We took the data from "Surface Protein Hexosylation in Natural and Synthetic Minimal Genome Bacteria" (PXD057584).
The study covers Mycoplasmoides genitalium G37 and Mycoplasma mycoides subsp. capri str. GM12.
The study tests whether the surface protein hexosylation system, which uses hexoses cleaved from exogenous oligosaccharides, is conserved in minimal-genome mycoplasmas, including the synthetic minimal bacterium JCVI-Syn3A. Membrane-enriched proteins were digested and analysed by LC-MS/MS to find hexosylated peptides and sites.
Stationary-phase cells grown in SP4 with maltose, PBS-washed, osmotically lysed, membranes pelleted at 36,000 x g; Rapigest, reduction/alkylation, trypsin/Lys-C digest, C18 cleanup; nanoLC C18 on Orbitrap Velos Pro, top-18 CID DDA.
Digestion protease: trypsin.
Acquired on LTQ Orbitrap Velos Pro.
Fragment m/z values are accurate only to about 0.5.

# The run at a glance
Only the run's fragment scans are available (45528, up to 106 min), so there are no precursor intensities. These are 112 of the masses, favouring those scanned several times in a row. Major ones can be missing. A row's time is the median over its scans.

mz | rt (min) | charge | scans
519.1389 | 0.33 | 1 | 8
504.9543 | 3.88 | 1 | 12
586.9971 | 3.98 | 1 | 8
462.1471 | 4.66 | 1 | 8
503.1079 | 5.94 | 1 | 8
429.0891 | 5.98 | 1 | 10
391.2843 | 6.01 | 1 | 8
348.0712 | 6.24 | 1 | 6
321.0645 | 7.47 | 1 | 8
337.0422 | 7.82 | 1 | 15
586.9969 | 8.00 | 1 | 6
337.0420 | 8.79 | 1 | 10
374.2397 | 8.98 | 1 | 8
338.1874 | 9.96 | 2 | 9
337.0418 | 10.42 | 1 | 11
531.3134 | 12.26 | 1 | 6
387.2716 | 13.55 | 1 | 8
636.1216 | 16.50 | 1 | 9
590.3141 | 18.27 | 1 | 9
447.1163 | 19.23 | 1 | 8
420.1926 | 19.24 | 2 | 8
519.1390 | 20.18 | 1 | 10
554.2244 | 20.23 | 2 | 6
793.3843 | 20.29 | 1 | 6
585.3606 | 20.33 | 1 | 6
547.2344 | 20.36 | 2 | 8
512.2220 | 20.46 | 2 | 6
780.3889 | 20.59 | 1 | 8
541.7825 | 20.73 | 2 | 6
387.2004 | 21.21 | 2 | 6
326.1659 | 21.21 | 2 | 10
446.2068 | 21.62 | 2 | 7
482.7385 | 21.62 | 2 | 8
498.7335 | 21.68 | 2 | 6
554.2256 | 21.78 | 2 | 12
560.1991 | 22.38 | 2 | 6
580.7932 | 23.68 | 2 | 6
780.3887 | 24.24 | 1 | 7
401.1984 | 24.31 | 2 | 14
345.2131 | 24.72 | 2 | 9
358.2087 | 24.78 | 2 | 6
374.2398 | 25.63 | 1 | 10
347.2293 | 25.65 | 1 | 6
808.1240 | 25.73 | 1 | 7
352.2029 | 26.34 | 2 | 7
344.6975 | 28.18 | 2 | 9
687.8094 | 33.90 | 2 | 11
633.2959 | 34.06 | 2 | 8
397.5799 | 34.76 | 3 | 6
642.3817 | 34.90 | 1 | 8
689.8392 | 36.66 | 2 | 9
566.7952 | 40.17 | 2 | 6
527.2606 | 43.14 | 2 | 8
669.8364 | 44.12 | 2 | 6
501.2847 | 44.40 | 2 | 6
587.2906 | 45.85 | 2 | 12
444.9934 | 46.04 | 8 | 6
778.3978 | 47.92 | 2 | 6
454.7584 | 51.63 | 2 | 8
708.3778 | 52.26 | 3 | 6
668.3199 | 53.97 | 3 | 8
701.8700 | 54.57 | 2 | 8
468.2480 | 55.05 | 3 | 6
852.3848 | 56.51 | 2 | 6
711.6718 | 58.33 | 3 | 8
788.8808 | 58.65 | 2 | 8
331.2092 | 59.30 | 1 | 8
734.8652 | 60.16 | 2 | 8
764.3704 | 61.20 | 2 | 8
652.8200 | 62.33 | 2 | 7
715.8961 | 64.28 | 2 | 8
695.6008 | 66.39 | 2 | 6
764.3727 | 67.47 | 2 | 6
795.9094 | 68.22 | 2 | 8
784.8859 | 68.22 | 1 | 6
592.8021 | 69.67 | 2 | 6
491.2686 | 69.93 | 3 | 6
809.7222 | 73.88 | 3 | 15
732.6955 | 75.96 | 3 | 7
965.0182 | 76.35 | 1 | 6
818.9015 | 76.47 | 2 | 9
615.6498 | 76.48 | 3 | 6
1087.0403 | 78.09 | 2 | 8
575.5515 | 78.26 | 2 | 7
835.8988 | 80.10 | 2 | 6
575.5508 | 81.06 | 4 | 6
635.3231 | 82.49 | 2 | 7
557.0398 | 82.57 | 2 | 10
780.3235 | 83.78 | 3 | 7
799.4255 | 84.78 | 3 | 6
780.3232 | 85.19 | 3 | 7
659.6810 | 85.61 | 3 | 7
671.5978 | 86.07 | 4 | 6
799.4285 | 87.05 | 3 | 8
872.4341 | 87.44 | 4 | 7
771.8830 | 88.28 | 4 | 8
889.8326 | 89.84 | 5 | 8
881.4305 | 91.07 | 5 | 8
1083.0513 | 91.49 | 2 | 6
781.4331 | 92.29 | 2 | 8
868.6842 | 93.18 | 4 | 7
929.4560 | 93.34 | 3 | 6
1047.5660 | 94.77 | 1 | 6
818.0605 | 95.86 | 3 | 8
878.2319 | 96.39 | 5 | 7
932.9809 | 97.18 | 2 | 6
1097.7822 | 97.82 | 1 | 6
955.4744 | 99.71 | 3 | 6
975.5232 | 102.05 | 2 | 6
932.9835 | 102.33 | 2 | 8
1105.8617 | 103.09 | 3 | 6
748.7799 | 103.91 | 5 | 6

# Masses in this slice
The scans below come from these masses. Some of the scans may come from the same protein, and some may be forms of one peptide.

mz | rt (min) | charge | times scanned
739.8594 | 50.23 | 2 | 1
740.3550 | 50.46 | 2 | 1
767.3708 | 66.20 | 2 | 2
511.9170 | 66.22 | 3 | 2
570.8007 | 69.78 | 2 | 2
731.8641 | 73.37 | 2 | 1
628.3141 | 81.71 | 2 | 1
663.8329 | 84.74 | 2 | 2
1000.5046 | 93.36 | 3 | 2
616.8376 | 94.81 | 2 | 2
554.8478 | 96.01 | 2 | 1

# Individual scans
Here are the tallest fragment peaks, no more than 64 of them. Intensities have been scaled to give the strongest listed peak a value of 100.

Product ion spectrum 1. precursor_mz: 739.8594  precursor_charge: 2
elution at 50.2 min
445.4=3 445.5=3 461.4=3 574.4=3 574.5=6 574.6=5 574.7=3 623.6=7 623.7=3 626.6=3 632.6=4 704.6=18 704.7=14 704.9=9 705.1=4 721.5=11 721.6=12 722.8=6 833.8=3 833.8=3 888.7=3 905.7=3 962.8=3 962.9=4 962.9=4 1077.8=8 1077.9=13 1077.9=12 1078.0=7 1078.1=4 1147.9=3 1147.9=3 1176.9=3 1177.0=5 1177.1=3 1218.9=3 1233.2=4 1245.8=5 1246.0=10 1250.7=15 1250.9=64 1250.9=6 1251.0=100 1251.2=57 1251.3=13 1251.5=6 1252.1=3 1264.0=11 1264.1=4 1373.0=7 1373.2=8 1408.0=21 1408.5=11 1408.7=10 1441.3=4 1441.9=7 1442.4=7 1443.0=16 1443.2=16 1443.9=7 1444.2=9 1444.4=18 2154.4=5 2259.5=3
ID: TNSVDQM(ox)IELANK [highly likely]
From: NADP-dependent glyceraldehyde-3-phosphate dehydrogenase (gapN, A0AAE2EJ73, Mycoplasma mycoides)
Peak assignments: 445.4 [y4], 574.5 [y5], 962.9 [y8], 1077.9 [y9], 1177.0 [y10], 1264.0 [y11], 632.6 [y11²⁺], 905.7 [b8], 1147.9 [b10], 1218.9 [b11], 1246.0 [y11-H2O], 623.6 [y11-H2O²⁺], 888.7 [b8-NH3]

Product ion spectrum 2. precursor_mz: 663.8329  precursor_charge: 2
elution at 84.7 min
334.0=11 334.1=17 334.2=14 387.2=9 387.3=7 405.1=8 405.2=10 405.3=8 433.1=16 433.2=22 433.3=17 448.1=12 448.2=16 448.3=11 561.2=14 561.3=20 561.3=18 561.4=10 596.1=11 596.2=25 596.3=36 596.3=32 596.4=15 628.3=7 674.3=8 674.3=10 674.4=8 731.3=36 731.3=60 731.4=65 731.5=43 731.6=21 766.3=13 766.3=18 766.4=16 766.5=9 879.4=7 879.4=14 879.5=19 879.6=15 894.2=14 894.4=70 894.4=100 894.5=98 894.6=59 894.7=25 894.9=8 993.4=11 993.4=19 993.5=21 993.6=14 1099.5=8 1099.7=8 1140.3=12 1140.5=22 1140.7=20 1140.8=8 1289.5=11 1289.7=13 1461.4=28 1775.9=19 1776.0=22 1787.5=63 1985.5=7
ID: ADFVYGLIDDAK [almost certain]
From: NADP-dependent glyceraldehyde-3-phosphate dehydrogenase (gapN, A0AAE2EJ73, Mycoplasma mycoides)
Peak assignments: 448.2 [y4], 561.3 [y5], 674.3 [y6], 731.4 [y7], 894.4 [y8], 993.5 [y9], 1140.5 [y10], 628.3 [y11²⁺], 334.1 [b3], 433.2 [b4], 596.3 [b5], 766.3 [b7], 879.5 [b8], 405.2 [a4]

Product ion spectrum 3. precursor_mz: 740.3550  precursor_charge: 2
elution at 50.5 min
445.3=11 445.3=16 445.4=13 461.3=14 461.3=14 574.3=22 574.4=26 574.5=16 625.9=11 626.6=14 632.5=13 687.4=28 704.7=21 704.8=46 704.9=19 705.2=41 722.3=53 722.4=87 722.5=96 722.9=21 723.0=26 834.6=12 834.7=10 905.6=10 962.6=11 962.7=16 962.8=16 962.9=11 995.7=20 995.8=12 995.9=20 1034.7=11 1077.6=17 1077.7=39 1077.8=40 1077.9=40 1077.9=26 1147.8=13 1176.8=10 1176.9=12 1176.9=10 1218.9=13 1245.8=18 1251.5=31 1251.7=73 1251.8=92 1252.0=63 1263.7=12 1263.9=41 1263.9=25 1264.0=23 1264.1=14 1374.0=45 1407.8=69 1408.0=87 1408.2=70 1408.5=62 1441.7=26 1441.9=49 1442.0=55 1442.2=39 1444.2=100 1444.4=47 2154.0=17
ID: TNSVDQM(ox)IELANK picked at isotope +1 [about even]; alternatively TN(deam)SVDQM(ox)IELANK [less likely]
From: NADP-dependent glyceraldehyde-3-phosphate dehydrogenase (gapN, A0AAE2EJ73, Mycoplasma mycoides)
Peak assignments, taking the likeliest candidate: 445.3 [y4], 574.4 [y5], 687.4 [y6], 834.6 [y7], 962.8 [y8], 1077.8 [y9], 1176.9 [y10], 1263.9 [y11], 632.5 [y11²⁺], 905.6 [b8], 1034.7 [b9], 1147.8 [b10], 1218.9 [b11], 1245.8 [y11-H2O]

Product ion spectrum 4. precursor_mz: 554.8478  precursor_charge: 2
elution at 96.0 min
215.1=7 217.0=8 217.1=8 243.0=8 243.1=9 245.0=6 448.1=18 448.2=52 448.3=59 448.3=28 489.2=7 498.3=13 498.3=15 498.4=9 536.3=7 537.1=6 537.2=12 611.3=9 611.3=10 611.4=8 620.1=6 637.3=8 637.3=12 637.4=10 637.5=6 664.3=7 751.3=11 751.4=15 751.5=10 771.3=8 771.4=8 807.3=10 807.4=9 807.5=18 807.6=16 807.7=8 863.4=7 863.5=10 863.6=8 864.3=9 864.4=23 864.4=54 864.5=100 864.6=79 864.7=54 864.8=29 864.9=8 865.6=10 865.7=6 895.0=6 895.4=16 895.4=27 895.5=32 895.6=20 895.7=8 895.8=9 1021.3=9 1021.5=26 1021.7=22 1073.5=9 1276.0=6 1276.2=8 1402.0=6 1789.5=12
ID: PFGPVLPIIR [more likely than not]
From: NADP-dependent glyceraldehyde-3-phosphate dehydrogenase (gapN, A0AAE2EJ73, Mycoplasma mycoides), if the peptide is right
Peak assignments: 498.4 [y4], 807.5 [y7], 864.5 [y8], 245.0 [b2], 217.1 [a2], 611.3 [b6 or y5]

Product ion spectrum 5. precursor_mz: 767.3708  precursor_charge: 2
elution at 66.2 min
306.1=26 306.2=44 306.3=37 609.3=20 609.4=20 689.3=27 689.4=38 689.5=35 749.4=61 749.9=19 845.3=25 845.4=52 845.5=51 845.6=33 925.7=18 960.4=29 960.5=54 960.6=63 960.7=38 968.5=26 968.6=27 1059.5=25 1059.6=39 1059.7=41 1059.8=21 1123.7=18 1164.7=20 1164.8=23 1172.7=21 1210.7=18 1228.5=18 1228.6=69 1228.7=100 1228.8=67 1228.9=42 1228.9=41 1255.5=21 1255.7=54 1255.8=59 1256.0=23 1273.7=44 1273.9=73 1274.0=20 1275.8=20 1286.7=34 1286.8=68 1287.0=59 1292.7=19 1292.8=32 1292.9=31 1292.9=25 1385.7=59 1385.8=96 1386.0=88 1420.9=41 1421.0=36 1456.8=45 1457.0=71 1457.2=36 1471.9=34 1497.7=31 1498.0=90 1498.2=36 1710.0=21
ID: YPTLVDHVTSDMR [highly likely]
From: NADP-dependent glyceraldehyde-3-phosphate dehydrogenase (gapN, A0AAE2EJ73, Mycoplasma mycoides)
Peak assignments: 306.2 [y2], 609.3 [y5], 845.4 [y7], 960.6 [y8], 1059.7 [y9], 1172.7 [y10], 1273.9 [y11], 689.4 [b6], 925.7 [b8], 1228.7 [b11], 1210.7 [b11-H2O]

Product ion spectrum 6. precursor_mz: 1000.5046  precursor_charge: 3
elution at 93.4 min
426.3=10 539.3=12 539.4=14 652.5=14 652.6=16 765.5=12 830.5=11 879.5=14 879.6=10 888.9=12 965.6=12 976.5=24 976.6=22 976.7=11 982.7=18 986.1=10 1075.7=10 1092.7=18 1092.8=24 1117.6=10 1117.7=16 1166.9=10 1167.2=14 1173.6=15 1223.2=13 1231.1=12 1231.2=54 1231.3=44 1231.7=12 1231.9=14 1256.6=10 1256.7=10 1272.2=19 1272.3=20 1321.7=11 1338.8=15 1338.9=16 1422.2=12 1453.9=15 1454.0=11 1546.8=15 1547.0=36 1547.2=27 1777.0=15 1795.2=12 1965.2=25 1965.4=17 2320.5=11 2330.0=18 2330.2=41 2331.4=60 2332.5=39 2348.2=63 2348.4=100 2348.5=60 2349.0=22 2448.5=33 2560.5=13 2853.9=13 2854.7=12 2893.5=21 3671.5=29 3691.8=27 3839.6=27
ID: INVLVIDNQTNNDPDELVNNNVEYLK [highly likely]
From: DNA primase (dnaG, A0AAE2EHX6, Mycoplasma mycoides)
Peak assignments: 765.5 [y6], 879.5 [y7], 1092.8 [y9], 1547.0 [y13], 2348.4 [y20], 1231.2 [y21²⁺], 2560.5 [y22], 539.4 [b5], 652.6 [b6], 1338.9 [b12], 1453.9 [b13], 1795.2 [b16], 2448.5 [b22], 976.6 [y8-NH3], 1075.7 [y9-NH3], 1777.0 [b16-H2O]

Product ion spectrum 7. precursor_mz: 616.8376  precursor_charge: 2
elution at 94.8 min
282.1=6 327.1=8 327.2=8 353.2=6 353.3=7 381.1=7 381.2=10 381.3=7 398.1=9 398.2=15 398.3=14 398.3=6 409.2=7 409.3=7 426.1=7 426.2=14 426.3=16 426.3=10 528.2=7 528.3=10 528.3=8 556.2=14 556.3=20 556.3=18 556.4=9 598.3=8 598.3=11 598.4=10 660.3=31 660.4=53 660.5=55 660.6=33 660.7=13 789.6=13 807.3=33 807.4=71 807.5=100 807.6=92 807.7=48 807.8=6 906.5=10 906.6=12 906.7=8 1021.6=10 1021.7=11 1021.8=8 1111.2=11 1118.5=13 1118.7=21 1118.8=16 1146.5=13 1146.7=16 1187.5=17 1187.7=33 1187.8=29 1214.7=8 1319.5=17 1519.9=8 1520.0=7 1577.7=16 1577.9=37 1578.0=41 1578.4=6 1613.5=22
ID: (cam)-GPDVFPFLGVK [less likely]
From: NADP-dependent glyceraldehyde-3-phosphate dehydrogenase (gapN, A0AAE2EJ73, Mycoplasma mycoides), if the peptide is right
Peak assignments: 282.1 [y5²⁺], 660.5 [y6], 807.5 [y7], 906.6 [y8], 1021.7 [y9], 1118.7 [y10], 327.1 [b3], 426.3 [b4], 398.2 [a4]

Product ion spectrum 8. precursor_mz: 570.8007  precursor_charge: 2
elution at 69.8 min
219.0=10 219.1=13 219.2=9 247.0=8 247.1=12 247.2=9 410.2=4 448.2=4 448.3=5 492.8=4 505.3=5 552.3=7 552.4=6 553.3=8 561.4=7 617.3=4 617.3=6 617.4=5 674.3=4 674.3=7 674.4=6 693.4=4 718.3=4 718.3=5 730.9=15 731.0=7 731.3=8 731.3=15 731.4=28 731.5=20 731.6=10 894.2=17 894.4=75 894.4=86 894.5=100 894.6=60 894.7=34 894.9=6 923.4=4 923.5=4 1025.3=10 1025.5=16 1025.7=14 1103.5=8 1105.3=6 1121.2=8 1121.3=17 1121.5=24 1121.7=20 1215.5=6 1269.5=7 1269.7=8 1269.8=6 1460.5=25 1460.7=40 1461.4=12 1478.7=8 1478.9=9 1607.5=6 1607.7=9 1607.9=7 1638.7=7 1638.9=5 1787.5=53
Relative to scan 2, this peptide measures about 186.06 Da lighter. Recurring here: that scan's y4, y5, y6, y7 and y8. Shifted by that mass: scan 2's b4 to 247.1 (b2 here), b5 to 410.2 (b3 here), b8 to 693.4 (b6 here).
ID: FVYGLIDDAK [highly likely]
From: NADP-dependent glyceraldehyde-3-phosphate dehydrogenase (gapN, A0AAE2EJ73, Mycoplasma mycoides)
Peak assignments: 448.3 [y4], 561.4 [y5], 674.3 [y6], 731.4 [y7], 894.5 [y8], 247.1 [b2], 410.2 [b3], 693.4 [b6], 923.4 [b8], 219.1 [a2], 552.3 [a5]

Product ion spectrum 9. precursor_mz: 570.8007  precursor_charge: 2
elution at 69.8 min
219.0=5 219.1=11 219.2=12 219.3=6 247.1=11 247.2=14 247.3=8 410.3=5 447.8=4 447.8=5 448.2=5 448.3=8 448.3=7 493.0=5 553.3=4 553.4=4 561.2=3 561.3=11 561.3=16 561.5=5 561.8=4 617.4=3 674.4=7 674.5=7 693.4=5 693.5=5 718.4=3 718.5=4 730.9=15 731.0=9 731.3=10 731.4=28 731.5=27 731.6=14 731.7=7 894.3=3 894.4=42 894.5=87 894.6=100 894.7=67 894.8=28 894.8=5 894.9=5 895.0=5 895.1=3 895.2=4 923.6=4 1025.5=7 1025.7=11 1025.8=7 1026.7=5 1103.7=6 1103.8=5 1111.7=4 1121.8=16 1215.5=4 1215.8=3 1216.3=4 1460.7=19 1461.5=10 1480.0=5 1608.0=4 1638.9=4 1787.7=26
Same precursor as scan 8 and at about the same time. Shared peaks include scan 8's b3, b6, b8, y4, y5, y6, y7 and y8.
ID: FVYGLIDDAK [highly likely]
From: NADP-dependent glyceraldehyde-3-phosphate dehydrogenase (gapN, A0AAE2EJ73, Mycoplasma mycoides)
Peak assignments: 448.3 [y4], 561.3 [y5], 674.4 [y6], 731.4 [y7], 894.6 [y8], 447.8 [y8²⁺], 247.2 [b2], 410.3 [b3], 693.5 [b6], 923.6 [b8], 219.2 [a2], 561.8 [p-H2O²⁺]

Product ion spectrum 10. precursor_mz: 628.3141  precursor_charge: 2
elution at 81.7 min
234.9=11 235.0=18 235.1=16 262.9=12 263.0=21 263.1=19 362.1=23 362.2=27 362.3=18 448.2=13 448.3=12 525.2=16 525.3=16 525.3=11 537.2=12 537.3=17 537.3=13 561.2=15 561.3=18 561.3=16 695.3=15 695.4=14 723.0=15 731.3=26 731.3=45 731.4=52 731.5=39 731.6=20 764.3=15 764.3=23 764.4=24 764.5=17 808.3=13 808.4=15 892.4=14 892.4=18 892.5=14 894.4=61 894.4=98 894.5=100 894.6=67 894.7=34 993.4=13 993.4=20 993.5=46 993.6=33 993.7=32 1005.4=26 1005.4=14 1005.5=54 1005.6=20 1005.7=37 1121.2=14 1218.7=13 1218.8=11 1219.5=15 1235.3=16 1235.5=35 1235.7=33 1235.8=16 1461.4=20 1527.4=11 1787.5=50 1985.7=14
Against scan 2, this peptide measures about 71.04 Da lighter. The peaks in common include that scan's y4, y5, y7, y8 and y9. Shifted by that mass: scan 2's b3 to 263.0 (b2 here), b4 to 362.2 (b3 here), b5 to 525.3 (b4 here), b7 to 695.3 (b6 here), b8 to 808.4 (b7 here).
ID: DFVYGLIDDAK [almost certain]
From: NADP-dependent glyceraldehyde-3-phosphate dehydrogenase (gapN, A0AAE2EJ73, Mycoplasma mycoides)
Peak assignments: 448.2 [y4], 561.3 [y5], 731.4 [y7], 894.5 [y8], 993.5 [y9], 263.0 [b2], 362.2 [b3], 525.3 [b4], 695.3 [b6], 808.4 [b7], 235.0 [a2]

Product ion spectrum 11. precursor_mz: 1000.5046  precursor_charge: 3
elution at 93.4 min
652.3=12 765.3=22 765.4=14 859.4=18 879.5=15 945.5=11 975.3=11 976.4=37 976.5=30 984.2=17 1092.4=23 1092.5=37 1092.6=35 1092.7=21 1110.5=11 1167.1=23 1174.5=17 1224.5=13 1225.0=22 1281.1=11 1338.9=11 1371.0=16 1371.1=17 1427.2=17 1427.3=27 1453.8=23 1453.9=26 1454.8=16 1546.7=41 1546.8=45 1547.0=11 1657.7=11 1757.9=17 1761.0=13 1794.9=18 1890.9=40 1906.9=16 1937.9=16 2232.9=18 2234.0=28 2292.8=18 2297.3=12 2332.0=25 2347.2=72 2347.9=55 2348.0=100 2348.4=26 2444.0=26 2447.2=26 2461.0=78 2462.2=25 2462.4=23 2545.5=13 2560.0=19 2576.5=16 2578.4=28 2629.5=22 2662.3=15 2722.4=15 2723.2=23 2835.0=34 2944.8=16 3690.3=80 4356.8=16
The same precursor as scan 6 and at about the same time. The peaks in common include that scan's b6, b12, b13, b16, y6, y7, y9 and y13.
ID: INVLVIDNQTNNDPDELVNNNVEYLK [highly likely]
From: DNA primase (dnaG, A0AAE2EHX6, Mycoplasma mycoides)
Peak assignments: 765.3 [y6], 879.5 [y7], 1092.5 [y9], 1546.8 [y13], 2232.9 [y19], 2347.9 [y20], 1174.5 [y20²⁺], 2461.0 [y21], 2560.0 [y22], 1281.1 [y22²⁺], 652.3 [b6], 1110.5 [b10], 1338.9 [b12], 1453.9 [b13], 1794.9 [b16], 1225.0 [b22²⁺], 1371.1 [b24²⁺], 1427.3 [b25²⁺], 975.3 [y8-H2O], 976.4 [y8-NH3], 1757.9 [y15-H2O], 2444.0 [y21-NH3], 2332.0 [b21-NH3], 2722.4 [b24-H2O], 945.5 [y16²⁺ or b17-H2O²⁺], 1454.8 [b13+i], 2234.0 [y19+i], 2462.2 [y21+i], 2723.2 [b24-H2O+i]

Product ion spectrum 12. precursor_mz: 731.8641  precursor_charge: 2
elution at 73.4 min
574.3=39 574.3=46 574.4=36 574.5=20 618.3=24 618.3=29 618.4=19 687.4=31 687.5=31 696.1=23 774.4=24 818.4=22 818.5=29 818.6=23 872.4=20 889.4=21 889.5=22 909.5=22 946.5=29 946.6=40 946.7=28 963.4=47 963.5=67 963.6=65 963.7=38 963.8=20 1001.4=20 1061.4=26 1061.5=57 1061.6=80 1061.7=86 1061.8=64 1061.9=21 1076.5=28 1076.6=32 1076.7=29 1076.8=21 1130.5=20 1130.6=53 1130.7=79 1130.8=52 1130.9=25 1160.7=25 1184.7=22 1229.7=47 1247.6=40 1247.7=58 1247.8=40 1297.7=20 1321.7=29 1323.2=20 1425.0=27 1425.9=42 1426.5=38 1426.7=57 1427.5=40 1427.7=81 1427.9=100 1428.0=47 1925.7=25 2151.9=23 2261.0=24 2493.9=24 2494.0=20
Relative to scan 1, this peptide measures about 15.99 Da lighter. The peaks in common include that scan's y5. Moved by the same mass: scan 1's b8 to 889.5, y8 to 946.6, y9 to 1061.7, y10 to 1160.7, y11 to 1247.7.
ID: TNSVDQMIELANK [highly likely]
From: NADP-dependent glyceraldehyde-3-phosphate dehydrogenase (gapN, A0AAE2EJ73, Mycoplasma mycoides)
Peak assignments: 574.3 [y5], 687.5 [y6], 818.5 [y7], 946.6 [y8], 1061.7 [y9], 1160.7 [y10], 1247.7 [y11], 889.5 [b8], 872.4 [b8-NH3], 1001.4 [b9-NH3], 1184.7 [b11-H2O]

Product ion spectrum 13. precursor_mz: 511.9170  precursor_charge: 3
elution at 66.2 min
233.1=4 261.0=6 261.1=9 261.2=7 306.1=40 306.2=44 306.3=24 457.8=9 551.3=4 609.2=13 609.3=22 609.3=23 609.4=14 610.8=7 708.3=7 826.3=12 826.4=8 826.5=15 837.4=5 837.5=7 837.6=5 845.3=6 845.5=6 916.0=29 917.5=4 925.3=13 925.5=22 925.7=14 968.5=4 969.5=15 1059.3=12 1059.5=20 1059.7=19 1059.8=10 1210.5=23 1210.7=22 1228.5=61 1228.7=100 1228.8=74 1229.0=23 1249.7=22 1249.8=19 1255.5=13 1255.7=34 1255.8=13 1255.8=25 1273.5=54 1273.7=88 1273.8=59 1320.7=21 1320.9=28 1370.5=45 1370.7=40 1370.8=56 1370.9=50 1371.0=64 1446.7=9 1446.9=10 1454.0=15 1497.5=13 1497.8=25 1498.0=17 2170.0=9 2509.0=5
Same neutral mass as scan 5, at another charge and at about the same time. The peaks in common include that scan's b8, b11, y2, y5, y7, y9 and y11.
ID: YPTLVDHVTSDMR [almost certain]
From: NADP-dependent glyceraldehyde-3-phosphate dehydrogenase (gapN, A0AAE2EJ73, Mycoplasma mycoides)
Peak assignments: 306.2 [y2], 609.3 [y5], 708.3 [y6], 845.5 [y7], 1059.5 [y9], 1273.7 [y11], 1371.0 [y12], 457.8 [y12³⁺], 261.1 [b2], 826.5 [b7], 925.5 [b8], 1228.7 [b11], 1255.8 [y11-H2O], 1210.5 [b11-H2O], 233.1 [a2]

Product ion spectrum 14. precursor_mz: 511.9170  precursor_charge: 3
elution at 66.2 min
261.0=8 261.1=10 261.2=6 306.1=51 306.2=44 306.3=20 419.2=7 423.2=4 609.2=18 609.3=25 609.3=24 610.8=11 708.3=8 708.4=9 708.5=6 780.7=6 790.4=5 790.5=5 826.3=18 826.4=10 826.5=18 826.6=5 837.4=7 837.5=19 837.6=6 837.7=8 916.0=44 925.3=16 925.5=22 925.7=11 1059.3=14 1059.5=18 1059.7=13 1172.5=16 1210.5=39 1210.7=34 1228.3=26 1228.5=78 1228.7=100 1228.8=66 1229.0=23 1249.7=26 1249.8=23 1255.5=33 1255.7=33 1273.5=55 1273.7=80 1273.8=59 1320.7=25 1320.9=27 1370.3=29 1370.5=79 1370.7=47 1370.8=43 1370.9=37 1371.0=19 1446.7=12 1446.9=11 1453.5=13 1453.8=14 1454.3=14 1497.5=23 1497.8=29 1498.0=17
Same precursor as scan 13 and at about the same time. The peaks in common include scan 13's b7, b8, b11, y2, y5, y6, y9 and y11.
ID: YPTLVDHVTSDMR [almost certain]
From: NADP-dependent glyceraldehyde-3-phosphate dehydrogenase (gapN, A0AAE2EJ73, Mycoplasma mycoides)
Peak assignments: 306.1 [y2], 609.3 [y5], 708.4 [y6], 423.2 [y7²⁺], 1059.5 [y9], 1172.5 [y10], 1273.7 [y11], 1370.5 [y12], 261.1 [b2], 826.5 [b7], 925.5 [b8], 1228.7 [b11]

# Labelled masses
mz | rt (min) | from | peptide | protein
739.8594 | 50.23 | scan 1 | TNSVDQM(ox)IELANK | gapN
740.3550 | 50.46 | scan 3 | TNSVDQM(ox)IELANK picked at isotope +1 (uncertain) | gapN
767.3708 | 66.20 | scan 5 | YPTLVDHVTSDMR | gapN
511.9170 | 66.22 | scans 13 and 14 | YPTLVDHVTSDMR | gapN
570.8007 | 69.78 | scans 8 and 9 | FVYGLIDDAK | gapN
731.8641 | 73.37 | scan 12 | TNSVDQMIELANK | gapN
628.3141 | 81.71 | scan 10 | DFVYGLIDDAK | gapN
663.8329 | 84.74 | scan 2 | ADFVYGLIDDAK | gapN
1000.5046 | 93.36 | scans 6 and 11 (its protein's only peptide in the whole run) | INVLVIDNQTNNDPDELVNNNVEYLK | dnaG (rests on one peptide)
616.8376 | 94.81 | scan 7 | (cam)-GPDVFPFLGVK (only a guess) | gapN, if the peptide is right
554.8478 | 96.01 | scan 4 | PFGPVLPIIR (uncertain) | gapN, if the peptide is right

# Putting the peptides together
- Scans 1, 2, 3, 5, 8, 9, 10, 12, 13 and 14: 5 peptides of NADP-dependent glyceraldehyde-3-phosphate dehydrogenase (gapN, A0AAE2EJ73, Mycoplasma mycoides). These scans cover residues 328-339, 357-369 and 385-397 of its 471 residues. Scans 4 and 7 may belong here too.